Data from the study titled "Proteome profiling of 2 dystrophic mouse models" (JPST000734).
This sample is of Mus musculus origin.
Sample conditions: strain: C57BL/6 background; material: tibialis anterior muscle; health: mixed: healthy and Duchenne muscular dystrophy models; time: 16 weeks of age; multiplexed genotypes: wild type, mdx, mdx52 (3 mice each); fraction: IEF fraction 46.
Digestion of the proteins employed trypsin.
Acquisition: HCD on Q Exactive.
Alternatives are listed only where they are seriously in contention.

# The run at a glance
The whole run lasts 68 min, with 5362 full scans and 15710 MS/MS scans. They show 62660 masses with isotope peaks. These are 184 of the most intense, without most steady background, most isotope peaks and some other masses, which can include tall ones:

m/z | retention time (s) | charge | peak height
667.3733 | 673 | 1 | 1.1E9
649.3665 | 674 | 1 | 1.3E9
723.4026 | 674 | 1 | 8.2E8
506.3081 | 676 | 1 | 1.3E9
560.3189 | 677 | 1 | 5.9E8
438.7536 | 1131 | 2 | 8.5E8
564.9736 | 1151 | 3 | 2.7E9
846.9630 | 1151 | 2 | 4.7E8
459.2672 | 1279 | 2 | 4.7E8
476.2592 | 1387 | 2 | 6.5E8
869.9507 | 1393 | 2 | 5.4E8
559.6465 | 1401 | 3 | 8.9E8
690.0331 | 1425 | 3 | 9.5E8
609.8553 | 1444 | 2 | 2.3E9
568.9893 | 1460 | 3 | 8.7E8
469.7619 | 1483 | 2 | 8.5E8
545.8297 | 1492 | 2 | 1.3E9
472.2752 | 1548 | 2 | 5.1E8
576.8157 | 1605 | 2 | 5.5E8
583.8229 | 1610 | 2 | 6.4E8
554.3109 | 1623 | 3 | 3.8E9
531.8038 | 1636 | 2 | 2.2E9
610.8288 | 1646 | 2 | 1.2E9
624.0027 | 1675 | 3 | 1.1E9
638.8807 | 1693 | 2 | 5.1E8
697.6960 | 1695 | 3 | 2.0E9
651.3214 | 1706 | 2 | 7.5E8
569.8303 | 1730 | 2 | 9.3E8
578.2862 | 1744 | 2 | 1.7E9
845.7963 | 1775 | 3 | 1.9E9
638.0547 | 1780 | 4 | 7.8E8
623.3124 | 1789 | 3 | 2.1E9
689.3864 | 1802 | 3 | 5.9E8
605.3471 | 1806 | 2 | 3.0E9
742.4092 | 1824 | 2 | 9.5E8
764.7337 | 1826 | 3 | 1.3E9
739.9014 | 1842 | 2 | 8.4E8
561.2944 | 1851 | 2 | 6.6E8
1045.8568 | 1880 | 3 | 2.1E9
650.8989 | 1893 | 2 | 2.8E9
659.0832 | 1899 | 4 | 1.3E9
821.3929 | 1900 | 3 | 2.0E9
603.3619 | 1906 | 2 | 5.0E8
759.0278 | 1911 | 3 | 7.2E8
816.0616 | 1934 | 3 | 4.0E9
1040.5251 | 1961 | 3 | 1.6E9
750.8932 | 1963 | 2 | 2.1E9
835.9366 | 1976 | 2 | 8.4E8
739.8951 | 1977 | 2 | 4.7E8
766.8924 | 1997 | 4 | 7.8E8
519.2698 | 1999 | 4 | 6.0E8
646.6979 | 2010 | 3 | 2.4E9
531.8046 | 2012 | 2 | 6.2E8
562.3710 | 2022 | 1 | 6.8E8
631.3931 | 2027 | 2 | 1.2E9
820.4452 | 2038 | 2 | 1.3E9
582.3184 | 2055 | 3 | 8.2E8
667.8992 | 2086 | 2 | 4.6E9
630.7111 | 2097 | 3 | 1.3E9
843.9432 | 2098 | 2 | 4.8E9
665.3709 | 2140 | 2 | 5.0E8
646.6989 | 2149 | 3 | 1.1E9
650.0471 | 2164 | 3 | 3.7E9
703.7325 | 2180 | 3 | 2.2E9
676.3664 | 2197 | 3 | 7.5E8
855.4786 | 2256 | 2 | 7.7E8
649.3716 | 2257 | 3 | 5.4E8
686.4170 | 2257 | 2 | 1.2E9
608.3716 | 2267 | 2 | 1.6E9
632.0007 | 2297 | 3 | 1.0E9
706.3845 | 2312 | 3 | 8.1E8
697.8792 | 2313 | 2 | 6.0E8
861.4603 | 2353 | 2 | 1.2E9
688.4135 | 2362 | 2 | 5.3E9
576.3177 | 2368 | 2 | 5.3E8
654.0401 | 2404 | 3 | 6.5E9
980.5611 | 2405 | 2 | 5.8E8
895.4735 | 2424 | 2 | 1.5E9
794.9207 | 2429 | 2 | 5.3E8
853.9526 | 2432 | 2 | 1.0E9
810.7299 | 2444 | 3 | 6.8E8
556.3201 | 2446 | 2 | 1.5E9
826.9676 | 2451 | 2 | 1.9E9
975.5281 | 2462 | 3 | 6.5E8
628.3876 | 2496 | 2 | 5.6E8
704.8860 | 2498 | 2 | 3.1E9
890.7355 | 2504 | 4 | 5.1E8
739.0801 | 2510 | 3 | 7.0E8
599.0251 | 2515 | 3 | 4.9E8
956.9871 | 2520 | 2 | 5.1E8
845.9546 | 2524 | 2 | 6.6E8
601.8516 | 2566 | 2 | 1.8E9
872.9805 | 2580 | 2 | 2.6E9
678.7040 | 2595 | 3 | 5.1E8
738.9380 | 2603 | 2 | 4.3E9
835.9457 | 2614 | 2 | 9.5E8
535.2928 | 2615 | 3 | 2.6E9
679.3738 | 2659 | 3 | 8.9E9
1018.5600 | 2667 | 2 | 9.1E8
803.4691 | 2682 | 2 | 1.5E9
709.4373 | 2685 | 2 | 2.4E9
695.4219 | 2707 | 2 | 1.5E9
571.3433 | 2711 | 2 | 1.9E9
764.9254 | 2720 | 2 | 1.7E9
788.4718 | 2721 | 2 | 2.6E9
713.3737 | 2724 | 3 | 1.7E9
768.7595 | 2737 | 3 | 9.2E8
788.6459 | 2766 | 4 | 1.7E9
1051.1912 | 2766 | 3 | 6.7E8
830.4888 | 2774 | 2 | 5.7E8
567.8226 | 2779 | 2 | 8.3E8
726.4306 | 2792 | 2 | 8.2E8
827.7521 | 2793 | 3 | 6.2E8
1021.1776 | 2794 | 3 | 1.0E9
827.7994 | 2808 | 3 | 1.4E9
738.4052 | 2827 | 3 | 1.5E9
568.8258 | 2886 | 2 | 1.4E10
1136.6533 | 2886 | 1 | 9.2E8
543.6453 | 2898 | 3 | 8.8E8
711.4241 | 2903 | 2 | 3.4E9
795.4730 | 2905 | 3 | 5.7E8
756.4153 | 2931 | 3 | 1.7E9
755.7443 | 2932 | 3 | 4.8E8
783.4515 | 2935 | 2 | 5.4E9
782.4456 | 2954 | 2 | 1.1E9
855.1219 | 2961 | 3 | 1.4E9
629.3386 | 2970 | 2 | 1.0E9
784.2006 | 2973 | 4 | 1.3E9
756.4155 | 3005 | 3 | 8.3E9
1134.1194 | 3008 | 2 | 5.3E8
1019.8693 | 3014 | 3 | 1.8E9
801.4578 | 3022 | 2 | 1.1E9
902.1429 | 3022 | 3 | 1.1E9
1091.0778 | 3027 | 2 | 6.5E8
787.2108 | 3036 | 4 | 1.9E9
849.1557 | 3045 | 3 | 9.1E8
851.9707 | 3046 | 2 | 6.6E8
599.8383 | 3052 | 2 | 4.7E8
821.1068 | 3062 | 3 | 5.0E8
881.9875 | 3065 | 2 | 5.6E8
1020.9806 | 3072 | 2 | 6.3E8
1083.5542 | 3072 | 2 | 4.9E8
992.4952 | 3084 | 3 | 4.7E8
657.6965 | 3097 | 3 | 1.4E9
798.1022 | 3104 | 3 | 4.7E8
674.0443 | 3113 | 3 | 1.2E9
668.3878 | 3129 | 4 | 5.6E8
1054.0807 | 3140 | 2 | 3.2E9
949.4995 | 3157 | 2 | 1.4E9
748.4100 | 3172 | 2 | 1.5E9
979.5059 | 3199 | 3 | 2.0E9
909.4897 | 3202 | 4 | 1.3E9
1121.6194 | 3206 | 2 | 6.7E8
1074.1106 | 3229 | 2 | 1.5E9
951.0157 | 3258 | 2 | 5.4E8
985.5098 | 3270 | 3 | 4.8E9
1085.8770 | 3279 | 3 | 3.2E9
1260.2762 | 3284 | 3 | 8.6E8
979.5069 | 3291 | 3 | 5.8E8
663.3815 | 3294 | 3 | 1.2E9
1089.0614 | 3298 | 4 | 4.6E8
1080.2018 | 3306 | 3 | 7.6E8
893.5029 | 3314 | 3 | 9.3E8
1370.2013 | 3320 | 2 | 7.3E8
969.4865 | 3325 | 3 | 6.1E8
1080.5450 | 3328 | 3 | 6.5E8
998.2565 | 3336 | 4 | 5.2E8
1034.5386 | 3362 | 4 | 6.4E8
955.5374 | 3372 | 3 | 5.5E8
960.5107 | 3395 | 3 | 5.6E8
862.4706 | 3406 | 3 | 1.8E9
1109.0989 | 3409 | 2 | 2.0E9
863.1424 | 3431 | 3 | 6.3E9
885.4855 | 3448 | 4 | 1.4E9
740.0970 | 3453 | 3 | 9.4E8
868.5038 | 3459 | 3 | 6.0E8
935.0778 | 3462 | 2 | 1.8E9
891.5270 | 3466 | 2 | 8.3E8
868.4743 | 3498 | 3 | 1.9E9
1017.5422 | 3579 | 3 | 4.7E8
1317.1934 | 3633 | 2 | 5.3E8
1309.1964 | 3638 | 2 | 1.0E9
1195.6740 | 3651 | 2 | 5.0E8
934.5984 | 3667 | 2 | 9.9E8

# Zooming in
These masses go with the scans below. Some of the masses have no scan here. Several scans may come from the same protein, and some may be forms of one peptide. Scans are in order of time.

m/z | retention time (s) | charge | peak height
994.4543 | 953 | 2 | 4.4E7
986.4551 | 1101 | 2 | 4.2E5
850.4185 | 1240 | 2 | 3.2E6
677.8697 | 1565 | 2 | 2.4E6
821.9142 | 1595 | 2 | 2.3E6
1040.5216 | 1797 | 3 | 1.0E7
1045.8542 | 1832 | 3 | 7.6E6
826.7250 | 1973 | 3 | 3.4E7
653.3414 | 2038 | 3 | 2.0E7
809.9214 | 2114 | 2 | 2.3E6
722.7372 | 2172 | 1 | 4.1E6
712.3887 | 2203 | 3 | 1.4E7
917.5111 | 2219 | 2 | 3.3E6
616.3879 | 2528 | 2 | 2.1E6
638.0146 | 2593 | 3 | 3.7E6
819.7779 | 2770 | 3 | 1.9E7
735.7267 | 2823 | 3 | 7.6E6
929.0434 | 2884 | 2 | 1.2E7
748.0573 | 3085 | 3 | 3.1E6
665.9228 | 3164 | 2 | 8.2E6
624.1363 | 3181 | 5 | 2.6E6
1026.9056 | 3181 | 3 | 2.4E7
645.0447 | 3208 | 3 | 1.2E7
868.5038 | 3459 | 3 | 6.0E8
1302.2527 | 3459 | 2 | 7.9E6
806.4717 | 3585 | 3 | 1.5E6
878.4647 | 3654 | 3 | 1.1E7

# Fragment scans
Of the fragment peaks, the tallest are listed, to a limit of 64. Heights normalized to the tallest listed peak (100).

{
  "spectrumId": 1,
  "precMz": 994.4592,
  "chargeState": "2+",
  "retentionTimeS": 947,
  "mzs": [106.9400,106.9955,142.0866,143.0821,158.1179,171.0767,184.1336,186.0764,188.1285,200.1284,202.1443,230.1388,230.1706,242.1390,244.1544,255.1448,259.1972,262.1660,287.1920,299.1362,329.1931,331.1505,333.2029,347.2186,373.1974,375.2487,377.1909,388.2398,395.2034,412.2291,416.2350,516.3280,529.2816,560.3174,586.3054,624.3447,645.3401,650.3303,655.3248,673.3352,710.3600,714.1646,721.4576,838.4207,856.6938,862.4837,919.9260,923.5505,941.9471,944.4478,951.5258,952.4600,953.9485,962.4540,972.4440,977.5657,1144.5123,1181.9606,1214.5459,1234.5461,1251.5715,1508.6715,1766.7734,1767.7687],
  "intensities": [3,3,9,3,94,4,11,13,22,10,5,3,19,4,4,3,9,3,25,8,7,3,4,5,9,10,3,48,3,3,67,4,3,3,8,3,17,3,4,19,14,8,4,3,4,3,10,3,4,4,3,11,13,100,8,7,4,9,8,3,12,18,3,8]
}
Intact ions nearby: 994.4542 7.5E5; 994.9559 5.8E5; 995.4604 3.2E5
Peptide candidates:
#1 (tmt)-GEP(ox)GSP(ox)GENGAP(ox)GQM(ox)GPR (40%)
#2 none of these (60%)
Fragment matches: 230.1706: whole tag | 255.1448: y2-NH3 | 259.1972: a1 | 287.1920: b1 | 299.1362: int. P(ox)GQ | 329.1931: y3 | 388.2398: a2 | 412.2291: y4-CH4SO | 416.2350: b2 | 529.2816: b3 | 586.3054: b4 | 645.3401: a5 | 655.3248: b5-H2O | 673.3352: b5 | 710.3600: y7-CH4SO | 838.4207: y9-CH4SO | 944.4478: a8 | 952.4600: y10-CH4SO | 962.4540: precursor-CH4SO(2+) | 972.4440: b8 | 1214.5459: b11 | 1251.5715: y13-CH4SO | 1508.6715: y16-CH4SO

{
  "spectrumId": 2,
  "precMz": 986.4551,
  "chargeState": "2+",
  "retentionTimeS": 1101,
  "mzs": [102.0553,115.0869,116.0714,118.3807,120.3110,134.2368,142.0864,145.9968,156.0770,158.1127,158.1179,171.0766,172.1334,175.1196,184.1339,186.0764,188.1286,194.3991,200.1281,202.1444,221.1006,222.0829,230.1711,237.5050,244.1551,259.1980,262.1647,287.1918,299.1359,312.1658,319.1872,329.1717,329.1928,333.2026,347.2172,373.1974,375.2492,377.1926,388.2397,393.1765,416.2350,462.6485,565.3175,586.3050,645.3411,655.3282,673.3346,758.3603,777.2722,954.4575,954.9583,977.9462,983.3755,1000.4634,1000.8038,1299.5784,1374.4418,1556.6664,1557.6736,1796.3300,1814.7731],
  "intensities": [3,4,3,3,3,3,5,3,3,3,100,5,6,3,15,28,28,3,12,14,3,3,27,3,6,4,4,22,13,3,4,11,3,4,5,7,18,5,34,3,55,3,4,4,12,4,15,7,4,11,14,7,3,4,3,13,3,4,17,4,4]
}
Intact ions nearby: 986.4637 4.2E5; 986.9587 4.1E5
Peptide candidates:
#1 (tmt)-GEP(ox)GSP(ox)GENGAP(ox)GQMGPR (25%)
#2 (tmt)-GEP(ox)GSP(ox)GENGAPGQM(ox)GPR (15%)
#3 none of these (60%)
Fragment matches for the first candidate: 102.0553: imm. E | 175.1196: y1 | 230.1711: whole tag | 259.1980: a1 | 287.1918: b1 | 299.1359: int. P(ox)GQ | 312.1658: y3-NH3 | 329.1928: y3 | 388.2397: a2 | 416.2350: b2 | 586.3050: b4 | 645.3411: a5 | 655.3282: b5-H2O | 673.3346: b5 | 758.3603: y7 | 977.9462: precursor-NH3(2+) | 1000.4634: y10 | 1299.5784: y13 | 1556.6664: y16

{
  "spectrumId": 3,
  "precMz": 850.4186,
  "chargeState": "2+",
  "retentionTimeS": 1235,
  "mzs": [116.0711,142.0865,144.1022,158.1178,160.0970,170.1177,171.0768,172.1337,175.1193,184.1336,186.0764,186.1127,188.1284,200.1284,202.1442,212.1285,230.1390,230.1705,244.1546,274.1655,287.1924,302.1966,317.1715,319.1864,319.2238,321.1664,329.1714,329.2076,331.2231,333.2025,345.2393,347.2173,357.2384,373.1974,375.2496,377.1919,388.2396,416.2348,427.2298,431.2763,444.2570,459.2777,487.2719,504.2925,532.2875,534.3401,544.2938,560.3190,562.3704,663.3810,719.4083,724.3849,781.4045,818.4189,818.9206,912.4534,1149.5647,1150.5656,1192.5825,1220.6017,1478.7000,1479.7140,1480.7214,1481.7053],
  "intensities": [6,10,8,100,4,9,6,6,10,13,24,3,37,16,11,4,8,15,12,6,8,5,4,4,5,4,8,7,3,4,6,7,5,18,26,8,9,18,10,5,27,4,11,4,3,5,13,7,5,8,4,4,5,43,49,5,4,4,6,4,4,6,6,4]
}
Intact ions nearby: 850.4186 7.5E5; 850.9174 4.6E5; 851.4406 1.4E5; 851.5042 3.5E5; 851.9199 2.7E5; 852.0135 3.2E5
Peptide candidates:
#1 (tmt)-GEAGPM(ox)GPQGEP(ox)GVR (70%)
#2 none of these (30%)
Fragment matches: 175.1193: y1 | 230.1705: whole tag | 287.1924: b1 | 388.2396: a2 | 416.2348: b2 | 427.2298: y4-NH3 | 444.2570: y4 | 459.2777: a3 | 487.2719: b3 | 544.2938: b4 | 724.3849: b6-CH4SO | 781.4045: b7-CH4SO | 818.4189: precursor-CH4SO(2+) | 818.9206: precursor-CH4SO(2+)+i | 912.4534: y9 | 1149.5647: y12-CH4SO | 1150.5656: y12-CH4SO+i | 1192.5825: b11-CH4SO | 1220.6017: y13-CH4SO

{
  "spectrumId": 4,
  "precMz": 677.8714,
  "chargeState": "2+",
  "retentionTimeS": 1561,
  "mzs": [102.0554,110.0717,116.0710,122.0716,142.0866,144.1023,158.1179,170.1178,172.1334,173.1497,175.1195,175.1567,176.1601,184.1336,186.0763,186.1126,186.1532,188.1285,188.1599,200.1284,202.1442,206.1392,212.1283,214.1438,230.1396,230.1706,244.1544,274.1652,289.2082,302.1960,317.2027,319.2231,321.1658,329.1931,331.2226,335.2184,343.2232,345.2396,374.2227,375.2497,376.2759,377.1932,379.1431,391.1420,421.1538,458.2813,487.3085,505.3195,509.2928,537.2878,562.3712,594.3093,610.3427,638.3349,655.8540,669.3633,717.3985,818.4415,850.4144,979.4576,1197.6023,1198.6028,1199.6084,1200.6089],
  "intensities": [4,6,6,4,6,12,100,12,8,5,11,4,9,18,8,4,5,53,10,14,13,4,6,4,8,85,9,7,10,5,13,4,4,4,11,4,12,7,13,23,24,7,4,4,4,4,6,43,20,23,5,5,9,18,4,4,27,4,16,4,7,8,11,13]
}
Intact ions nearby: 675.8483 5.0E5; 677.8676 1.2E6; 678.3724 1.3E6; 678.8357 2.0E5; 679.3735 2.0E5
Peptide candidates:
#1 (tmt)-SGYTPDEK(tmt) (90%)
Fragment matches: 102.0554: imm. E | 230.1706: whole tag | 289.2082: a1 | 317.2027: b1 | 374.2227: b2 | 376.2759: y1 | 487.3085: y2-H2O | 505.3195: y2 | 509.2928: a3 | 537.2878: b3 | 610.3427: a4 | 638.3349: b4 | 717.3985: y4 | 818.4415: y5 | 850.4144: b6 | 979.4576: b7

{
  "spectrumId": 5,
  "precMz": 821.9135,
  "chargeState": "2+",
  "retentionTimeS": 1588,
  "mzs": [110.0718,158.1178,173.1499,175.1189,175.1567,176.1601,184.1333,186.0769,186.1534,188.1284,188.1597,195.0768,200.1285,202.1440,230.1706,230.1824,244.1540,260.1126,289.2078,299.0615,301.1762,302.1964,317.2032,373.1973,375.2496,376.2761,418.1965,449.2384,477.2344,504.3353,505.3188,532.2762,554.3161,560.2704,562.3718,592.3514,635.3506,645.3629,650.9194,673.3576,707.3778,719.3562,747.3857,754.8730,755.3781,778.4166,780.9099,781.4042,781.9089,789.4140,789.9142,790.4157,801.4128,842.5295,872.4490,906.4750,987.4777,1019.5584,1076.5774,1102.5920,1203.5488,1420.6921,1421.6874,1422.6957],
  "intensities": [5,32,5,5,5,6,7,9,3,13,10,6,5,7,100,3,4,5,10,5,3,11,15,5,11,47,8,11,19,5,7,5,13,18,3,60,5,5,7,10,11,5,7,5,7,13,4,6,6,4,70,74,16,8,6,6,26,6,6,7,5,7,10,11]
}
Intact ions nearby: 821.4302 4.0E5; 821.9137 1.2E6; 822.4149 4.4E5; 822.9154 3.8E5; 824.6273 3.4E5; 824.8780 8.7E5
Peptide candidates:
#1 (tmt)-SC(cam)M(ox)LQADSEK(tmt) (99%)
Fragment matches: 230.1706: whole tag | 289.2078: a1 | 317.2032: b1 | 376.2761: y1 | 449.2384: a2 | 477.2344: b2 | 505.3188: y2 | 560.2704: b3-CH4SO | 592.3514: y3 | 673.3576: b4-CH4SO | 707.3778: y4 | 778.4166: y5 | 789.9142: precursor-CH4SO(2+) | 790.4157: precursor-CH4SO(2+)+i | 801.4128: b5-CH4SO | 872.4490: b6-CH4SO | 906.4750: y6 | 987.4777: b7-CH4SO | 1019.5584: y7 | 1102.5920: y8-CH4SO | 1203.5488: b9-CH4SO

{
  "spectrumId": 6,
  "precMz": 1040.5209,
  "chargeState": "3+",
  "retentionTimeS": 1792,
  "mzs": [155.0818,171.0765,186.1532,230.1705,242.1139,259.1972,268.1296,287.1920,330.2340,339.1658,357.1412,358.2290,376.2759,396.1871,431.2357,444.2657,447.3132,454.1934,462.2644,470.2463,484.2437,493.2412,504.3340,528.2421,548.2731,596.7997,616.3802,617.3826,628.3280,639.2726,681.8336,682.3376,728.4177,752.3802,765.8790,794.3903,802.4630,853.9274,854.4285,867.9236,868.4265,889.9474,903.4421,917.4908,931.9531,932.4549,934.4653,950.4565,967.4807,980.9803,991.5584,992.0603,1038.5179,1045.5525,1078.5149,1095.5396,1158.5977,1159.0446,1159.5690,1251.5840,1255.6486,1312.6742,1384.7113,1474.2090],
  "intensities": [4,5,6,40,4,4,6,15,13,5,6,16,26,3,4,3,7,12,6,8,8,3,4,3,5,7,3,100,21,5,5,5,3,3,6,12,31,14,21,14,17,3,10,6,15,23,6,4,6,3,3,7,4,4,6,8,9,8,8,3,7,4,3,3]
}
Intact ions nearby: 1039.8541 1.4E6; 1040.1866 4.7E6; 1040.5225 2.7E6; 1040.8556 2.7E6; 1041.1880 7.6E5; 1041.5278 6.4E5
Peptide candidates:
#1 (tmt)-GAP(ox)GDRGEAGPPGPAGFAGPP(ox)GADGQP(ox)GAK(tmt) (40%)
#2 none of these (60%)
Fragment matches: 155.0818: int. GP | 171.0765: int. P(ox)G | 230.1705: whole tag | 242.1139: int. QP(ox) | 259.1972: a1 | 268.1296: int. GPP(ox) | 287.1920: b1 | 330.2340: a2 | 339.1658: int. AGPP(ox) | 357.1412: int. AP(ox)GD | 358.2290: b2 | 376.2759: y1 | 447.3132: y2 | 454.1934: int. PP(ox)GAD | 484.2437: b8-H2O(2+) | 504.3340: y3 | 548.2731: b10-H2O(2+) | 596.7997: b11-H2O(2+) | 617.3826: y4 | 628.3280: y11(2+) | 728.4177: y5-NH3 | 802.4630: y6 | 917.4908: y7 | 967.4807: b8-H2O | 1038.5179: b9-H2O | 1045.5525: y9 | 1095.5396: b10-H2O | 1158.5977: y10 | 1255.6486: y11 | 1312.6742: y12

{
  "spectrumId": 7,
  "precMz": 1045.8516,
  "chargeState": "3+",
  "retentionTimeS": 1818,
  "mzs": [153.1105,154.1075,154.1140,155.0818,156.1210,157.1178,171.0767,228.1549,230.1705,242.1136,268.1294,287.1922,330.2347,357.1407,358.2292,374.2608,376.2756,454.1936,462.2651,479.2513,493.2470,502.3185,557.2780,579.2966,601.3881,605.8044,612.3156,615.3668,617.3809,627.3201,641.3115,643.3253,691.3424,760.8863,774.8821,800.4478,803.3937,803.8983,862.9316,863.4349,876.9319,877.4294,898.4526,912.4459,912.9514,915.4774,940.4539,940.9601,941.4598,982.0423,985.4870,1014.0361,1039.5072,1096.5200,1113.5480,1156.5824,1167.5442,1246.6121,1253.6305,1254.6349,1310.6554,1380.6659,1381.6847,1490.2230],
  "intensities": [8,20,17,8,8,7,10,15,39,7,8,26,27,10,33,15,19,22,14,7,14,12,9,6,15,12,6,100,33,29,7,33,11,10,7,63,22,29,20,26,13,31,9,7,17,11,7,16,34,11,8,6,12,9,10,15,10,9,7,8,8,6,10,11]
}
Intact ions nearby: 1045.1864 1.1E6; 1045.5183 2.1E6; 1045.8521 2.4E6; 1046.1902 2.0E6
Peptide candidates:
#1 (tmt)-GAP(ox)GDRGEAGPP(ox)GPAGFAGPP(ox)GADGQP(ox)GAK(tmt) (70%)
#2 none of these (30%)
Fragment matches: 230.1705: whole tag | 242.1136: int. AP(ox)G | 268.1294: int. GPP(ox) | 287.1922: b1 | 330.2347: a2 | 357.1407: int. AP(ox)GD | 358.2292: b2 | 376.2756: y1 | 454.1936: int. PP(ox)GAD | 493.2470: b8(2+) | 557.2780: b10(2+) | 605.8044: b11(2+) | 617.3809: y4 | 643.3253: b5 | 774.8821: b15(2+) | 803.3937: b16(2+) | 803.8983: b16(2+)+i | 876.9319: b17(2+) | 898.4526: y18-NH3(2+) | 912.4459: b18(2+) | 940.9601: b19(2+) | 941.4598: b19(2+)+i | 985.4870: b8 | 1039.5072: b9-NH3 | 1096.5200: b10-NH3 | 1113.5480: b10 | 1167.5442: b24(2+) | 1380.6659: b13

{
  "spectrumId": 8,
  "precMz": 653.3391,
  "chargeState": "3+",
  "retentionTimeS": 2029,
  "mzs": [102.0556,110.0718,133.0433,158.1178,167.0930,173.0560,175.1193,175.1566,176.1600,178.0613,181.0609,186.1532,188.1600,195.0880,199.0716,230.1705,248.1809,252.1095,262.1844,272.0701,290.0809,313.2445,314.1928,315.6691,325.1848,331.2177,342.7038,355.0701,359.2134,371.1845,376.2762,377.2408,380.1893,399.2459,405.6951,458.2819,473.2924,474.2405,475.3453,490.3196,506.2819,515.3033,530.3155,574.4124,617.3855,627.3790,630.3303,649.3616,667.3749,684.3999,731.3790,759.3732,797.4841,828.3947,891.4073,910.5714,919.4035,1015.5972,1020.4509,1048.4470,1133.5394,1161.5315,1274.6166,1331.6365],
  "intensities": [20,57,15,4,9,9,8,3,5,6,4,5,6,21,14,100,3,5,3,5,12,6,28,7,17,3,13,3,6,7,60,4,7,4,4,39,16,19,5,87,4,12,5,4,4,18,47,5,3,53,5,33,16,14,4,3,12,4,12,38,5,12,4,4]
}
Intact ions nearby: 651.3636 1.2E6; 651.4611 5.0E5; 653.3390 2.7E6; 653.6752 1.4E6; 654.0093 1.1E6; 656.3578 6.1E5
Peptide candidates:
#1 (tmt)-K(succ)GDEC(cam)ELLGHNK(tmt) (90%)
Fragment matches: 102.0556: imm. E | 110.0718: imm. H | 133.0433: imm. C(cam) | 167.0930: int. GH-CO | 173.0560: int. GD | 195.0880: int. GH | 230.1705: whole tag | 252.1095: int. HN | 272.0701: int. EC(cam)-H2O | 290.0809: int. EC(cam) | 314.1928: y3(2+) | 315.6691: b3(2+) | 342.7038: y4(2+) | 371.1845: b4-H2O(2+) | 376.2762: y1 | 380.1893: b4(2+) | 399.2459: y5(2+) | 458.2819: b1 | 473.2924: y2-NH3 | 490.3196: y2 | 515.3033: b2 | 627.3790: y3 | 630.3303: b3 | 667.3749: y4-NH3 | 684.3999: y4 | 731.3790: a4 | 759.3732: b4 | 797.4841: y5 | 891.4073: a5 | 910.5714: y6 | 919.4035: b5 | 1020.4509: a6 | 1048.4470: b6 | 1133.5394: a7 | 1161.5315: b7 | 1274.6166: b8 | 1331.6365: b9

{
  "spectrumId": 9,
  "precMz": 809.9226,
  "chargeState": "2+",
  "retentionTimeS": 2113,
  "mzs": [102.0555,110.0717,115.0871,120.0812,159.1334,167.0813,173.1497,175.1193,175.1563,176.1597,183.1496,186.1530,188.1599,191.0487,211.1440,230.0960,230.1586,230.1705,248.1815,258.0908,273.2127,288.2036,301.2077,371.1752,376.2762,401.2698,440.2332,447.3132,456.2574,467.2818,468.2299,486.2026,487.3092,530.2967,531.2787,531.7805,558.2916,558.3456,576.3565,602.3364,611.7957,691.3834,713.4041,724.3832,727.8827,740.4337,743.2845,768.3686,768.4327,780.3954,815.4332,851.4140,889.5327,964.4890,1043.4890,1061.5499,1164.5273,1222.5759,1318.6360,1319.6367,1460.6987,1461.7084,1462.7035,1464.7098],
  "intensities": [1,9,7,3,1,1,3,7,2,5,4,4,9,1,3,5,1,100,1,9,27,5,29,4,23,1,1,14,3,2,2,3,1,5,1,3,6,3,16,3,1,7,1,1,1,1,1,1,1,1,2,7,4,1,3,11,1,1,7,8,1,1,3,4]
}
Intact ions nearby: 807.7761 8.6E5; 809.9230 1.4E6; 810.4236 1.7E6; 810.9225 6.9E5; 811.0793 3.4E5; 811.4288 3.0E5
Peptide candidates:
#1 (tmt)-APC(cam)PLC(cam)DEAK(tmt) (99%)
Fragment matches: 102.0555: imm. E | 183.1496: int. PL-CO | 211.1440: int. PL | 230.0960: int. PC(cam)-CO | 230.1705: whole tag | 258.0908: int. PC(cam) | 273.2127: a1 | 301.2077: b1 | 371.1752: int. C(cam)PL | 376.2762: y1 | 447.3132: y2 | 468.2299: int. PC(cam)PL | 486.2026: int. PLC(cam)D | 530.2967: a3 | 531.2787: y7(2+) | 558.2916: b3 | 558.3456: y3-H2O | 576.3565: y3 | 691.3834: y4 | 740.4337: a5 | 743.2845: int. PC(cam)PLC(cam)D | 768.4327: b5 | 851.4140: y5 | 1043.4890: b7 | 1061.5499: y7 | 1318.6360: y9 | 1319.6367: y9+i

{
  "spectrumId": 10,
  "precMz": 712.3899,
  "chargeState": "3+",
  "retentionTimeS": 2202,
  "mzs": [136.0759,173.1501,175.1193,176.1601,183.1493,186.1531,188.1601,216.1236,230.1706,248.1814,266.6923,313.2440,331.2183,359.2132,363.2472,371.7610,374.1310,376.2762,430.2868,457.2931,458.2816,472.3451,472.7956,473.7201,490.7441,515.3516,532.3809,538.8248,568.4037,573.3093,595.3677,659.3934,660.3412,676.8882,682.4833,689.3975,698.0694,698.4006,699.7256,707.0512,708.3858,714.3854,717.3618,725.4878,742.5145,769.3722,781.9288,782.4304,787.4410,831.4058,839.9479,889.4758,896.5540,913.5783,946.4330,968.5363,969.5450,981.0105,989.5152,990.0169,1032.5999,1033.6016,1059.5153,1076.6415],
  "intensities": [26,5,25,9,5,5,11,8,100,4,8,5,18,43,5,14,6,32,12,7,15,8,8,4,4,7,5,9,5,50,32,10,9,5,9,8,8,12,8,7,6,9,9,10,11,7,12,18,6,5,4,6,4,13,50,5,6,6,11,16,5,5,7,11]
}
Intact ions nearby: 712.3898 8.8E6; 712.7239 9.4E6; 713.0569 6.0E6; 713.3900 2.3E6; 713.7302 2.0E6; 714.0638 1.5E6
Peptide candidates:
#1 (tmt)-EVDSGNDIYGNPIK(tmt)R (99%)
Fragment matches: 136.0759: imm. Y | 175.1193: y1 | 230.1706: whole tag | 266.6923: y2(2+) | 331.2183: a1 | 359.2132: b1 | 363.2472: y4-NH3(2+) | 371.7610: y4(2+) | 374.1310: int. DSGN | 430.2868: a2 | 457.2931: y6(2+) | 458.2816: b2 | 515.3516: y2-NH3 | 532.3809: y2 | 538.8248: y7(2+) | 568.4037: int. PIK(tmt) | 573.3093: b3 | 595.3677: y8(2+) | 660.3412: b4 | 717.3618: b5 | 725.4878: y4-NH3 | 742.5145: y4 | 781.9288: y12(2+) | 782.4304: y12(2+)+i | 831.4058: b6 | 896.5540: y6-NH3 | 913.5783: y6 | 946.4330: b7 | 1059.5153: b8 | 1076.6415: y7

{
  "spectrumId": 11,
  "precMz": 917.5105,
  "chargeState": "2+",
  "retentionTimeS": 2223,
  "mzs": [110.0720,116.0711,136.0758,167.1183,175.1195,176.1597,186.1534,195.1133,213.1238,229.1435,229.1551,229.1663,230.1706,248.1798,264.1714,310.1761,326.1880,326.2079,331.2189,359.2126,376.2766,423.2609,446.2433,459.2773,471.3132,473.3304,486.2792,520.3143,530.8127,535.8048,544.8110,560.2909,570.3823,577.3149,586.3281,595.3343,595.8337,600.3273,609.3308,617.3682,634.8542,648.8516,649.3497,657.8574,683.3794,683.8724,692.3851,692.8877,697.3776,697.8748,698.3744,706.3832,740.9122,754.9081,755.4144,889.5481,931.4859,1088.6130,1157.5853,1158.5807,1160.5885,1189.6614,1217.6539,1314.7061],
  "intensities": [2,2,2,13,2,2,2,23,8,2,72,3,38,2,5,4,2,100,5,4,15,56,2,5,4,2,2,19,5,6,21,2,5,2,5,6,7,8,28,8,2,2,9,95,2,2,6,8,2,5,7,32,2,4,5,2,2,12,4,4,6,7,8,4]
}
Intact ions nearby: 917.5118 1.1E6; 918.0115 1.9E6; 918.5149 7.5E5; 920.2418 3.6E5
Peptide candidates:
#1 (tmt)-ESNK(tmt)GNEPPPPPL (99%)
Fragment matches: 167.1183: int. PP-CO | 195.1133: int. PP | 229.1551: y2 | 230.1706: whole tag | 326.2079: y3 | 331.2189: a1 | 359.2126: b1 | 423.2609: y4 | 446.2433: b2 | 520.3143: y5 | 535.8048: b6-H2O(2+) | 544.8110: b6(2+) | 560.2909: b3 | 600.3273: b7-H2O(2+) | 609.3308: b7(2+) | 617.3682: y6 | 648.8516: b8-H2O(2+) | 649.3497: b8-NH3(2+) | 657.8574: b8(2+) | 697.3776: b9-H2O(2+) | 697.8748: b9-NH3(2+) | 698.3744: b9-NH3(2+)+i | 706.3832: b9(2+) | 754.9081: b10(2+) | 755.4144: b10(2+)+i | 1088.6130: b6 | 1189.6614: a7 | 1217.6539: b7 | 1314.7061: b8

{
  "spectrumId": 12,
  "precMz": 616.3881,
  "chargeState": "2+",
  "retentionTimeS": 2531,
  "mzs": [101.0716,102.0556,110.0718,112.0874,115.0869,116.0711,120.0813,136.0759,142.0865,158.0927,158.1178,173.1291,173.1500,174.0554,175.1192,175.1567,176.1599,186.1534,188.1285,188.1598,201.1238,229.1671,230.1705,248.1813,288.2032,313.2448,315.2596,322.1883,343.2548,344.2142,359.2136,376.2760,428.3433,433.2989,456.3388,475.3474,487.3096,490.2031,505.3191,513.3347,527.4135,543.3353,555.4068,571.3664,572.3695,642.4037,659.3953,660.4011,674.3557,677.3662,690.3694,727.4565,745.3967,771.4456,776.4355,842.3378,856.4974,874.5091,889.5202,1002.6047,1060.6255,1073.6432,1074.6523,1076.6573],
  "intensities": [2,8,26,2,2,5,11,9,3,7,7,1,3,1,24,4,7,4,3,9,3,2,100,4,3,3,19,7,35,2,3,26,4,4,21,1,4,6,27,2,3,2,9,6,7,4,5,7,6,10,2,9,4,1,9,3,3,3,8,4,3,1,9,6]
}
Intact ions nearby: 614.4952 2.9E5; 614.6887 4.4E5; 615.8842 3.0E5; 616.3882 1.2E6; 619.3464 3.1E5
Peptide candidates:
#1 (tmt)-LLVGDEK(tmt) (95%)
Fragment matches: 102.0556: imm. E | 230.1705: whole tag | 315.2596: a1 | 343.2548: b1 | 376.2760: y1 | 428.3433: a2 | 456.3388: b2 | 487.3096: y2-H2O | 505.3191: y2 | 527.4135: a3 | 555.4068: b3 | 677.3662: y4 | 727.4565: b5 | 776.4355: y5 | 856.4974: b6 | 889.5202: y6

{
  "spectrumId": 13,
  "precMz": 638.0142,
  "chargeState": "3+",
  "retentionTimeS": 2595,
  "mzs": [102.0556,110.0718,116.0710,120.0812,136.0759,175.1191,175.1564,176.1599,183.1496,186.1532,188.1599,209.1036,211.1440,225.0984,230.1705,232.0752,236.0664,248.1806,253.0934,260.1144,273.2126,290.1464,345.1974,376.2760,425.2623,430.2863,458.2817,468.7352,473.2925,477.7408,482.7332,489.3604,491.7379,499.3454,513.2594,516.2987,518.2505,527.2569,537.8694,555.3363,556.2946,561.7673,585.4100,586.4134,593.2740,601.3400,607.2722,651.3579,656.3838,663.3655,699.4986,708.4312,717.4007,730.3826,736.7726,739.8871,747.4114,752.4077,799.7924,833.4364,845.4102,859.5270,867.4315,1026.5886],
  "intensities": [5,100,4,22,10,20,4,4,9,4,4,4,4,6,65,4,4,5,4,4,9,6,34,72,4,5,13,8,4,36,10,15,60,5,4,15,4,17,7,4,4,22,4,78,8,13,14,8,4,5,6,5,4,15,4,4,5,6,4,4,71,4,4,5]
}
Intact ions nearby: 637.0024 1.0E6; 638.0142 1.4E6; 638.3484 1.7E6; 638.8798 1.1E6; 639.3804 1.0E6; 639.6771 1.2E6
Peptide candidates:
#1 (tmt)-DLE(me)EDHAC(cam)IPIK(tmt) (90%)
Fragment matches: 102.0556: imm. E | 110.0718: imm. H | 183.1496: int. IP-CO | 209.1036: int. HA | 211.1440: int. IP | 225.0984: int. DH-CO | 230.1705: whole tag | 232.0752: int. AC(cam) | 253.0934: int. DH | 345.1974: b1 | 376.2760: y1 | 430.2863: a2 | 458.2817: b2 | 482.7332: b6-H2O(2+) | 489.3604: y2 | 491.7379: b6(2+) | 518.2505: b7-H2O(2+) | 527.2569: b7(2+) | 586.4134: y3 | 601.3400: b3 | 607.2722: b8(2+) | 699.4986: y4 | 730.3826: b4 | 845.4102: b5 | 859.5270: y5

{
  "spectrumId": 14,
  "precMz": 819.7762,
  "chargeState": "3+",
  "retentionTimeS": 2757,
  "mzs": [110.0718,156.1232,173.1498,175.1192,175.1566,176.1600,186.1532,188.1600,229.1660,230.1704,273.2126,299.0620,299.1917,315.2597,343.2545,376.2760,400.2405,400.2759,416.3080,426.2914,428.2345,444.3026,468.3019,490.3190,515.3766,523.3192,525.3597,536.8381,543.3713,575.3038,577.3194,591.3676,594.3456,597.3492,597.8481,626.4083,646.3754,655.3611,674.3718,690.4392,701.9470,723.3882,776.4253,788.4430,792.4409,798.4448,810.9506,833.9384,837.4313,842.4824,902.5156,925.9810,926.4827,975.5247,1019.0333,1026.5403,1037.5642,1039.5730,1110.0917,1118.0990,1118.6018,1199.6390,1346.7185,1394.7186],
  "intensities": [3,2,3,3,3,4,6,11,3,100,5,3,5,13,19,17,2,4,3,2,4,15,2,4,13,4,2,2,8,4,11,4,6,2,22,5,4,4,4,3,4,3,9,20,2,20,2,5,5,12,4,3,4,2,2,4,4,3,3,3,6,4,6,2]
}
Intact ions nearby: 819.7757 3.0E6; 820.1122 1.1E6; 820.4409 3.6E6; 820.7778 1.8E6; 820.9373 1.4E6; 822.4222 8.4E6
Peptide candidates:
#1 (tmt)-LTVM(ox)TDLEDK(tmt)NEW(diox)K(tmt) (90%)
Fragment matches: 230.1704: whole tag | 315.2597: a1 | 343.2545: b1 | 376.2760: y1 | 416.3080: a2 | 426.2914: b2-H2O | 444.3026: b2 | 515.3766: a3 | 525.3597: b3-H2O | 543.3713: b3 | 577.3194: y2-NH3 | 594.3456: y2 | 597.8481: y5(2+) | 626.4083: b4-CH4SO | 655.3611: y6(2+) | 723.3882: y3 | 776.4253: y8(2+) | 798.4448: precursor-CH4SO(3+) | 810.9506: b10(2+) | 833.9384: y9(2+) | 837.4313: y4 | 842.4824: b6-CH4SO | 1199.6390: b9-CH4SO

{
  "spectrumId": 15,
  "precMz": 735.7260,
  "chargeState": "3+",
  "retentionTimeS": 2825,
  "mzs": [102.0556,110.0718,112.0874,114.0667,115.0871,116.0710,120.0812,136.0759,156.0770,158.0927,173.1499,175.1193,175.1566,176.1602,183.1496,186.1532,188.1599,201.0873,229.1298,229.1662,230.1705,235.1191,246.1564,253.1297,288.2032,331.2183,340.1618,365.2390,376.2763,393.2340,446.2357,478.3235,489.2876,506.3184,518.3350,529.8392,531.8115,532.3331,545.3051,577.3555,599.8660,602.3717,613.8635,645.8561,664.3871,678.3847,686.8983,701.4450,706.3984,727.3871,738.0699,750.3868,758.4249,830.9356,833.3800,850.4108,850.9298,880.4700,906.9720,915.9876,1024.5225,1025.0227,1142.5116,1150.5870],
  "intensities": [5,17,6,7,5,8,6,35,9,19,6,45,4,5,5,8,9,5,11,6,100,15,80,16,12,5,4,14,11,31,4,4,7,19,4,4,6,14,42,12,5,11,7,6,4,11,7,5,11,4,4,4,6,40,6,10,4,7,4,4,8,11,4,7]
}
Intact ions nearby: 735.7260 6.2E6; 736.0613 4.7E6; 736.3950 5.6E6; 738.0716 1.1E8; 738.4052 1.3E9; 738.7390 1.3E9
Peptide candidates:
#1 (tmt)-YLAEK(tmt)YEW(kyn)DVAEAR (90%)
Fragment matches: 102.0556: imm. E | 112.0874: imm. R-NH3 | 136.0759: imm. Y | 158.0927: y1-NH3 | 175.1193: y1 | 201.0873: int. AE | 229.1298: y2-NH3 | 230.1705: whole tag | 246.1564: y2 | 365.2390: a1 | 393.2340: b1 | 446.2357: y4 | 478.3235: a2 | 506.3184: b2 | 532.3331: b5(2+) | 545.3051: y5 | 577.3555: b3 | 613.8635: b6(2+) | 678.3847: b7(2+) | 706.3984: b4 | 750.3868: y10(2+) | 830.9356: b9(2+) | 833.3800: y7-NH3 | 850.4108: y7 | 880.4700: b10(2+) | 906.9720: y13(2+) | 915.9876: b11(2+) | 1142.5116: y9

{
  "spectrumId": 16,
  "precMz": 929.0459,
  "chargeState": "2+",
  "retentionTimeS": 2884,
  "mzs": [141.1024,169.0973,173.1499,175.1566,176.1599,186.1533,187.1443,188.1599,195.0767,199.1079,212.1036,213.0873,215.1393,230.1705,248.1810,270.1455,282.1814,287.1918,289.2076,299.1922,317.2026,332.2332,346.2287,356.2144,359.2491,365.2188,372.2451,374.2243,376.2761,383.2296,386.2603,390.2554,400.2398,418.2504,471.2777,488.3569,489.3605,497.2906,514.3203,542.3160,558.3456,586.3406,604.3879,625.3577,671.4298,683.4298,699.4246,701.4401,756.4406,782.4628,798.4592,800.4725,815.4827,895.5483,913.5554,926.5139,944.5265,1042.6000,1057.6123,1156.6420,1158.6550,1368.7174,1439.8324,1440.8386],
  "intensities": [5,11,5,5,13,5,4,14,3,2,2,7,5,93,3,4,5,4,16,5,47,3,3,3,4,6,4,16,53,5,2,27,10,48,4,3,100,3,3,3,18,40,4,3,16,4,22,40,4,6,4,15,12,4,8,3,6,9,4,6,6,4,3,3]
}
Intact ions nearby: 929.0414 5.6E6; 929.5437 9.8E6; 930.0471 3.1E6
Peptide candidates:
#1 (tmt)-STPAITLENPDIK(tmt) (99%)
Fragment matches: 141.1024: int. PA-CO | 169.0973: int. PA | 187.1443: int. IT-CO | 199.1079: int. TP | 212.1036: int. NP | 213.0873: int. PD | 215.1393: int. IT | 230.1705: whole tag | 270.1455: int. TPA | 282.1814: int. PAI | 289.2076: a1 | 317.2026: b1 | 359.2491: y1-NH3 | 376.2761: y1 | 383.2296: int. TPAI | 390.2554: a2 | 400.2398: b2-H2O | 418.2504: b2 | 489.3605: y2 | 497.2906: b3-H2O | 558.3456: a4 | 586.3406: b4 | 604.3879: y3 | 625.3577: int. PAITLE | 671.4298: a5 | 683.4298: y4-H2O | 699.4246: b5 | 701.4401: y4 | 782.4628: b6-H2O | 798.4592: y5-NH3 | 800.4725: b6 | 815.4827: y5 | 895.5483: b7-H2O | 913.5554: b7 | 926.5139: y6-H2O | 944.5265: y6 | 1042.6000: b8 | 1057.6123: y7 | 1156.6420: b9 | 1158.6550: y8 | 1368.7174: b11 | 1439.8324: y11 | 1440.8386: y11+i

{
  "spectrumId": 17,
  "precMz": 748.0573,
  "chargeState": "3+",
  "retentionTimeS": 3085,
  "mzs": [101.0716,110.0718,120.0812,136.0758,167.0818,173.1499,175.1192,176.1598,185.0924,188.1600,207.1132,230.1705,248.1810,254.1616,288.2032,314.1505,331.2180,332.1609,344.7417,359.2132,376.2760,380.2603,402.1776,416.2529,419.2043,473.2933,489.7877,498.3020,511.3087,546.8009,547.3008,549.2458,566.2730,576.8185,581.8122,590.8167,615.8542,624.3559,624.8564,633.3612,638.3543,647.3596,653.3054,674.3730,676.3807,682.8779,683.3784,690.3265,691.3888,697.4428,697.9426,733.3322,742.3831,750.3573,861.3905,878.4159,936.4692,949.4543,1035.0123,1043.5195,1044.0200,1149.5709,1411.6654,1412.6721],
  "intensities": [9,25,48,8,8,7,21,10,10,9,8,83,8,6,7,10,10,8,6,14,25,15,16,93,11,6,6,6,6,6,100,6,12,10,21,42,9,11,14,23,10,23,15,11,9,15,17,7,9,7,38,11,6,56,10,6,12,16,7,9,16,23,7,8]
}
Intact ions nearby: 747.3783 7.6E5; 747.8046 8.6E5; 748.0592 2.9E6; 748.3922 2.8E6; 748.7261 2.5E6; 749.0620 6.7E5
Peptide candidates:
#1 (tmt)-EK(tmt)DFDSLAQPSFFD(-h2o)R (90%)
Fragment matches: 101.0716: imm. Q | 120.0812: imm. F | 167.0818: int. PS-H2O | 175.1192: y1 | 185.0924: int. PS | 230.1705: whole tag | 314.1505: int. PSF-H2O | 331.2180: a1 | 332.1609: int. PSF | 359.2132: b1 | 402.1776: y3-NH3 | 416.2529: b3(2+) | 419.2043: y3 | 473.2933: int. K(tmt)D | 489.7877: b4(2+) | 547.3008: b5(2+) | 549.2458: y4-NH3 | 566.2730: y4 | 581.8122: b6-H2O(2+) | 590.8167: b6(2+) | 638.3543: b7-H2O(2+) | 647.3596: b7(2+) | 653.3054: y5 | 682.8779: b8(2+) | 683.3784: b8(2+)+i | 733.3322: y6-NH3 | 742.3831: precursor-NH3(3+) | 750.3573: y6 | 861.3905: y7-NH3 | 878.4159: y7 | 949.4543: y8 | 1149.5709: y10 | 1411.6654: y12 | 1412.6721: y12+i

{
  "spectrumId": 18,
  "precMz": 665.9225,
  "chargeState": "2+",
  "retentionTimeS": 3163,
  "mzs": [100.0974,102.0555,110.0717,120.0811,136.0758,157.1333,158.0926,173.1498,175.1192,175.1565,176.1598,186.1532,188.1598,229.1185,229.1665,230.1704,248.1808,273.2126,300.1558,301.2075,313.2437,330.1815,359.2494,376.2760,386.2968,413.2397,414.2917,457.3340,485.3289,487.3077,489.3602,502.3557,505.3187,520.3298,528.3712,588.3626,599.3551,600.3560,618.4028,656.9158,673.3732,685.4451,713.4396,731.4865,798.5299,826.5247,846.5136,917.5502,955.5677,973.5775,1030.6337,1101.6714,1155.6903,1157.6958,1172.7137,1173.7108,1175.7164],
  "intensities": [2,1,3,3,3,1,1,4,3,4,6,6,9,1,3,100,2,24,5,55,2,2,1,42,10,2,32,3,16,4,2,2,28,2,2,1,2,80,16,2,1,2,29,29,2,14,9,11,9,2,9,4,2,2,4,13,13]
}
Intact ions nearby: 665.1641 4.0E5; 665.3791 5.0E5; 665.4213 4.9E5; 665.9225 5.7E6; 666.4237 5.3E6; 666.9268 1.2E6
Peptide candidates:
#1 (tmt)-ALADLIEK(tmt) (99%)
Fragment matches: 102.0555: imm. E | 229.1185: int. DL | 230.1704: whole tag | 273.2126: a1 | 300.1558: int. LAD | 301.2075: b1 | 359.2494: y1-NH3 | 376.2760: y1 | 386.2968: a2 | 413.2397: int. LADL | 414.2917: b2 | 457.3340: a3 | 485.3289: b3 | 487.3077: y2-H2O | 505.3187: y2 | 600.3560: b4 | 618.4028: y3 | 656.9158: precursor-H2O(2+) | 685.4451: a5 | 713.4396: b5 | 731.4865: y4 | 798.5299: a6 | 826.5247: b6 | 846.5136: y5 | 917.5502: y6 | 955.5677: b7 | 1030.6337: y7

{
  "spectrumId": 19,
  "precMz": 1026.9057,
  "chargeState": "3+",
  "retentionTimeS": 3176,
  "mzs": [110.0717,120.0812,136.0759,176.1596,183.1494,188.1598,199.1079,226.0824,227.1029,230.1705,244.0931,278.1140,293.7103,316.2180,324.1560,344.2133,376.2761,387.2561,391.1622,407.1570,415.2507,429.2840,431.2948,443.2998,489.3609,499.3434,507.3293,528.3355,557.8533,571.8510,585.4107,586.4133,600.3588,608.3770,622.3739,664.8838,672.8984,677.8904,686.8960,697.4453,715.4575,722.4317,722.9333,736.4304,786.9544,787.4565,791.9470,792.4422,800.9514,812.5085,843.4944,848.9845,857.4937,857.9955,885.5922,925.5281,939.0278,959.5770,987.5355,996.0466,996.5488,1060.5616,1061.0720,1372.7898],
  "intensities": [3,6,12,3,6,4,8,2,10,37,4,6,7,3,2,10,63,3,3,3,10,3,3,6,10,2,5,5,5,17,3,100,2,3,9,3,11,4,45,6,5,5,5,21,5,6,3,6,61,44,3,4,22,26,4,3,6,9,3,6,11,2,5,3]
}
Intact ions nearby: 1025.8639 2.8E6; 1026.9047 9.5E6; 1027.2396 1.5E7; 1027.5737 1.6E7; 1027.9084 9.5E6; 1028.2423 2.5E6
Peptide candidates:
#1 (tmt)-NALK(tmt)QETEVELYNEFPEPIK(tmt) (99%)
Fragment matches: 120.0812: imm. F | 136.0759: imm. Y | 199.1079: int. PE-CO | 226.0824: int. NE-H2O | 227.1029: int. PE | 230.1705: whole tag | 244.0931: int. NE | 278.1140: int. YN | 293.7103: y3(2+) | 316.2180: a1 | 324.1560: int. PEP | 344.2133: b1 | 376.2761: y1 | 387.2561: a2 | 391.1622: int. NEF | 407.1570: int. YNE | 415.2507: b2 | 443.2998: b4(2+) | 489.3609: y2 | 507.3293: b5(2+) | 528.3355: b3 | 571.8510: b6(2+) | 586.4133: y3 | 622.3739: b7(2+) | 677.8904: b8-H2O(2+) | 686.8960: b8(2+) | 697.4453: y4-H2O | 715.4575: y4 | 736.4304: b9(2+) | 791.9470: b10-H2O(2+) | 792.4422: b10-NH3(2+) | 800.9514: b10(2+) | 812.5085: y5 | 848.9845: b11-NH3(2+) | 857.4937: b11(2+) | 857.9955: b11(2+)+i | 885.5922: b4 | 939.0278: b12(2+) | 959.5770: y6 | 987.5355: b13-NH3(2+) | 996.0466: b13(2+) | 996.5488: b13(2+)+i | 1060.5616: b14(2+) | 1061.0720: b14(2+)+i | 1372.7898: b8

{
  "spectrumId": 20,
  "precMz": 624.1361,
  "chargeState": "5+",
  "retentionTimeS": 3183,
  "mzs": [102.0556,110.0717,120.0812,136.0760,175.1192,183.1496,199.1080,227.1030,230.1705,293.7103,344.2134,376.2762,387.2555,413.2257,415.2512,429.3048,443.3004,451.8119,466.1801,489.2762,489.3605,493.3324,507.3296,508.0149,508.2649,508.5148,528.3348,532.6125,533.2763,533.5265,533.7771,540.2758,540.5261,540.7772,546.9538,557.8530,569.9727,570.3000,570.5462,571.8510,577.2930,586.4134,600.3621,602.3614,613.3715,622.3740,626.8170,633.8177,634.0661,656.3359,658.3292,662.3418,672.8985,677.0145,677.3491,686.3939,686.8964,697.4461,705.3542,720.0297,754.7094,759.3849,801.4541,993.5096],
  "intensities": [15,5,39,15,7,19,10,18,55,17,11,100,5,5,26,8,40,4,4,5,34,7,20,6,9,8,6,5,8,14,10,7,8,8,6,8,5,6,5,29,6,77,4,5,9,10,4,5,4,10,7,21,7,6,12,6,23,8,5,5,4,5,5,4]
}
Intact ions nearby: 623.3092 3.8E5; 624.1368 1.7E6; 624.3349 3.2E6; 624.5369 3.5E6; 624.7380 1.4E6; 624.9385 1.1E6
Compared with scan 19, the neutral mass is about 37.95 Da heavier. The peaks in common include that scan's b5(2+), b6(2+), b7(2+), b8(2+), y1, y2, y3 and y3(2+).
Peptide candidates:
#1 (tmt)-NALK(tmt)QETEVELYNEFPEPIK(tmt) plus a calcium ion in place of two protons (+37.947 Da), site not determined (90%)
Fragment matches: 102.0556: imm. E | 120.0812: imm. F | 136.0760: imm. Y | 199.1080: int. PE-CO | 227.1030: int. PE | 230.1705: whole tag | 293.7103: y3(2+) | 344.2134: b1 | 376.2762: y1 | 387.2555: a2 | 415.2512: b2 | 443.3004: b4(2+) | 489.3605: y2 | 507.3296: b5(2+) | 528.3348: b3 | 571.8510: b6(2+) | 586.4134: y3 | 613.3715: b7-H2O(2+) | 622.3740: b7(2+) | 686.8964: b8(2+) | 697.4461: y4-H2O

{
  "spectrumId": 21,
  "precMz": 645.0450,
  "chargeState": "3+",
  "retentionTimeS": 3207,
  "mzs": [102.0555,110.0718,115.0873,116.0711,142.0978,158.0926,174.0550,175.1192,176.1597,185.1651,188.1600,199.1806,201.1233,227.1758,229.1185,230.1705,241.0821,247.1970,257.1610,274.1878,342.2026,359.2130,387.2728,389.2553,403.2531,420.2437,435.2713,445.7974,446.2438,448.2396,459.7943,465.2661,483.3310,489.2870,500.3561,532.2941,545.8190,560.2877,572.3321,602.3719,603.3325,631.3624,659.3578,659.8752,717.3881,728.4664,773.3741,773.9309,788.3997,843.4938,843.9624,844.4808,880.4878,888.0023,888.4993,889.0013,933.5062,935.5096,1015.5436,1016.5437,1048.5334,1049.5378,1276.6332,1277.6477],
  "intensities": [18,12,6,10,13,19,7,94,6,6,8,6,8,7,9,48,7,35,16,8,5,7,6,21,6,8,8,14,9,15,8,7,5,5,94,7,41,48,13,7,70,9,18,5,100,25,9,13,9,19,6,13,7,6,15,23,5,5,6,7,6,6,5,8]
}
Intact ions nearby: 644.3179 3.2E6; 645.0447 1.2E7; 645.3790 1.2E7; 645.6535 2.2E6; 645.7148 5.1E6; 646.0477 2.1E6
Peptide candidates:
#1 (tmt)-W(diox)K(tmt)LGDDIDLIVR (90%)
Fragment matches: 158.0926: y1-NH3 | 175.1192: y1 | 199.1806: int. LI-CO | 201.1233: int. DI-CO | 227.1758: int. LI | 229.1185: int. DI | 230.1705: whole tag | 257.1610: y2-NH3 | 274.1878: y2 | 342.2026: int. IDL | 387.2728: y3 | 403.2531: b2(2+) | 420.2437: a1 | 448.2396: b1 | 459.7943: b3(2+) | 483.3310: y4-NH3 | 500.3561: y4 | 545.8190: b5(2+) | 603.3325: b6(2+) | 659.8752: b7(2+) | 717.3881: b8(2+) | 728.4664: y6 | 773.9309: b9(2+) | 843.4938: y7 | 1015.5436: y9 | 1016.5437: y9+i

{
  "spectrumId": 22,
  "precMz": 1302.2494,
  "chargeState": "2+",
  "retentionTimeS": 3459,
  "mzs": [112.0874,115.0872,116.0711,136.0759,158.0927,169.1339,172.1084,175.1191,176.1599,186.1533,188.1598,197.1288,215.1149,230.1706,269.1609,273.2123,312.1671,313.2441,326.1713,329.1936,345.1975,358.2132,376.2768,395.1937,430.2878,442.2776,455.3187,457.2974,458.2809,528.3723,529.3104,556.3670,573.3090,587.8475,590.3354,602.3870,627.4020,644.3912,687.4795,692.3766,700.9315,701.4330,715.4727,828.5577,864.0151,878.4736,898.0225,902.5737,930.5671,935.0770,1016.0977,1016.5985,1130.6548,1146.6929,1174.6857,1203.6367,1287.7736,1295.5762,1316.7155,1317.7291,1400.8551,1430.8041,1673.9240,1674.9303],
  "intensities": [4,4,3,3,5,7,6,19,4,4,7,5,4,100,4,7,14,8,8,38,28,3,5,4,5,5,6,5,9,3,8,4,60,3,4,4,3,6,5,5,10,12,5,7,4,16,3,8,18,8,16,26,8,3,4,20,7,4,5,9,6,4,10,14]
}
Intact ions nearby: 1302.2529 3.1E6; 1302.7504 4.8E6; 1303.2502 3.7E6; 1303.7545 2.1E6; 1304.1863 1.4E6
Peptide candidates:
#1 (tmt)-DLDK(tmt)PFLLPVESVYSIPGR (99%)
Fragment matches: 112.0874: imm. R-NH3 | 136.0759: imm. Y | 158.0927: y1-NH3 | 169.1339: int. PV-CO | 175.1191: y1 | 197.1288: int. PV | 215.1149: y2-NH3 | 230.1706: whole tag | 312.1671: y3-NH3 | 326.1713: int. PVE | 329.1936: y3 | 345.1975: b1 | 358.2132: int. PFL | 430.2878: a2 | 442.2776: y4 | 455.3187: int. K(tmt)P | 458.2809: b2 | 529.3104: y5 | 573.3090: b3 | 602.3870: int. K(tmt)PF | 692.3766: y6 | 715.4727: int. K(tmt)PFL | 878.4736: y8 | 898.0225: b12-H2O(2+) | 902.5737: a4 | 930.5671: b4 | 1016.0977: y16(2+) | 1016.5985: y16(2+)+i | 1146.6929: a6 | 1174.6857: b6 | 1203.6367: y11 | 1287.7736: b7 | 1316.7155: y12 | 1400.8551: b8 | 1673.9240: y15 | 1674.9303: y15+i

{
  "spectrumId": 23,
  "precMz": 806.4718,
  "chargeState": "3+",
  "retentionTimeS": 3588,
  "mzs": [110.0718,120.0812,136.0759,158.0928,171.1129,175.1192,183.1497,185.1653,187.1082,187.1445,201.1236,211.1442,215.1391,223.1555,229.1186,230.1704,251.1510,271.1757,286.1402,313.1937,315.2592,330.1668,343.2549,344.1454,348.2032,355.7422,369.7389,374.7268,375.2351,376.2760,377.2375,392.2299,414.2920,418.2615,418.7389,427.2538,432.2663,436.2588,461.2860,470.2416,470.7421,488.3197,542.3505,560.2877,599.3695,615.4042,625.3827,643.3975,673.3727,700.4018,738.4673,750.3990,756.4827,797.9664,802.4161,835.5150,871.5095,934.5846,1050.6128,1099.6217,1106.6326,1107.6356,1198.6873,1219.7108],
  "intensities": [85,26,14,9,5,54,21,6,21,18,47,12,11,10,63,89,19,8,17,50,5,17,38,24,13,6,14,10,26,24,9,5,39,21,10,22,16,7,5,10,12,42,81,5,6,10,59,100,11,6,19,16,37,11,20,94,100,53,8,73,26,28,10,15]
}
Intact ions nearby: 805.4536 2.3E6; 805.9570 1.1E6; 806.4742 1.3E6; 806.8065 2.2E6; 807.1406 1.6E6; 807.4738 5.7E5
Peptide candidates:
#1 (tmt)-LAQTLDLDVLGDVPLHLSIR (99%)
Fragment matches: 110.0718: imm. H | 158.0928: y1-NH3 | 171.1129: int. LG | 175.1192: y1 | 183.1497: int. PL-CO | 187.1445: int. TL-CO | 201.1236: int. LS | 211.1442: int. PL | 215.1391: int. TL | 223.1555: int. LH-CO | 229.1186: int. LD | 230.1704: whole tag | 251.1510: int. LH | 271.1757: y2-NH3 | 286.1402: int. LGD | 313.1937: y5(2+) | 315.2592: a1 | 330.1668: int. TLD | 343.2549: b1 | 344.1454: int. DLD | 348.2032: int. PLH | 369.7389: y6(2+) | 375.2351: y3 | 414.2920: b2 | 418.2615: y7(2+) | 461.2860: int. PLHL | 488.3197: y4 | 542.3505: b3 | 615.4042: a4 | 625.3827: y5 | 643.3975: b4 | 738.4673: y6 | 756.4827: b5 | 835.5150: y7 | 871.5095: b6 | 934.5846: y8 | 1099.6217: b8 | 1106.6326: y10 | 1107.6356: y10+i | 1198.6873: b9 | 1219.7108: y11

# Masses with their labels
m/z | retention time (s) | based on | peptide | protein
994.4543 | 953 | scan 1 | (tmt)-GEP(ox)GSP(ox)GENGAP(ox)GQM(ox)GPR (only a guess) | Col1a1, if the peptide is right
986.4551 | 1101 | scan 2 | (tmt)-GEP(ox)GSP(ox)GENGAP(ox)GQMGPR (only a guess) | Col1a1, if the peptide is right
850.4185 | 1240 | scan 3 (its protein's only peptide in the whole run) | (tmt)-GEAGPM(ox)GPQGEP(ox)GVR (uncertain) | C1qtnf9, if the peptide is right (rests on one peptide)
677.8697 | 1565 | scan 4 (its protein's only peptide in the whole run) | (tmt)-SGYTPDEK(tmt) | Ndufb6 (rests on one peptide)
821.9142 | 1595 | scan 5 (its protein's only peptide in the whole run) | (tmt)-SC(cam)M(ox)LQADSEK(tmt) | Acap2 (rests on one peptide)
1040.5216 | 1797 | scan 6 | (tmt)-GAP(ox)GDRGEAGPPGPAGFAGPP(ox)GADGQP(ox)GAK(tmt) (only a guess) | Col1a1, if the peptide is right
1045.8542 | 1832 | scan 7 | (tmt)-GAP(ox)GDRGEAGPP(ox)GPAGFAGPP(ox)GADGQP(ox)GAK(tmt) (uncertain) | Col1a1, if the peptide is right
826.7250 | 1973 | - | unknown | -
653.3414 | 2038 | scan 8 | (tmt)-K(succ)GDEC(cam)ELLGHNK(tmt) | Tufm
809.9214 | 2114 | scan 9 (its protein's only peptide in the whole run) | (tmt)-APC(cam)PLC(cam)DEAK(tmt) | Glutaredoxin-like protein C5orf63 homolog (Q9CWB7) (rests on one peptide)
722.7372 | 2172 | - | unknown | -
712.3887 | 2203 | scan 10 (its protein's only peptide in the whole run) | (tmt)-EVDSGNDIYGNPIK(tmt)R | Timp2 (rests on one peptide)
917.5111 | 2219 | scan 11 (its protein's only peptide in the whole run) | (tmt)-ESNK(tmt)GNEPPPPPL | Kcmf1 (rests on one peptide)
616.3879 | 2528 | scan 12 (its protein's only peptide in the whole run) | (tmt)-LLVGDEK(tmt) | Wdfy4 (rests on one peptide)
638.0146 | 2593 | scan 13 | (tmt)-DLE(me)EDHAC(cam)IPIK(tmt) | Eef2
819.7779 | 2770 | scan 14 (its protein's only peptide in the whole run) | (tmt)-LTVM(ox)TDLEDK(tmt)NEW(diox)K(tmt) | Lman2 (rests on one peptide)
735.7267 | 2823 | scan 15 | (tmt)-YLAEK(tmt)YEW(kyn)DVAEAR | Eef2
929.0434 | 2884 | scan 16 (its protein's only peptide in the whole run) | (tmt)-STPAITLENPDIK(tmt) | Cyb5r3 (rests on one peptide)
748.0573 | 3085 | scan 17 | (tmt)-EK(tmt)DFDSLAQPSFFD(-h2o)R | Col6a2
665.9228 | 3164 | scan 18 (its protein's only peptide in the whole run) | (tmt)-ALADLIEK(tmt) | Cnot4 (rests on one peptide)
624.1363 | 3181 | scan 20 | (tmt)-NALK(tmt)QETEVELYNEFPEPIK(tmt) + a calcium ion in place of two protons (+37.947 Da) (site open) | Rab7a
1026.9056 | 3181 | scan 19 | (tmt)-NALK(tmt)QETEVELYNEFPEPIK(tmt) | Rab7a
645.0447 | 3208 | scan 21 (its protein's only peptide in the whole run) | (tmt)-W(diox)K(tmt)LGDDIDLIVR | Eif3d (rests on one peptide)
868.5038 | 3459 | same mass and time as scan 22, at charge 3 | (tmt)-DLDK(tmt)PFLLPVESVYSIPGR | Tufm
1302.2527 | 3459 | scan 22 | (tmt)-DLDK(tmt)PFLLPVESVYSIPGR | Tufm
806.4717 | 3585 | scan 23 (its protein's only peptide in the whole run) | (tmt)-LAQTLDLDVLGDVPLHLSIR | Nubpl (rests on one peptide)
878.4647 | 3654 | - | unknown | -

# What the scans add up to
- Scans 8 and 22: 2 peptides of Elongation factor Tu, mitochondrial (Tufm, Q8BFR5). These scans cover residues 253-271 and 286-297 of its 452 residues.
- Scans 13 and 15: 2 peptides of Elongation factor 2 (Eef2, P58252). These scans cover residues 560-571 and 634-647 of its 858 residues.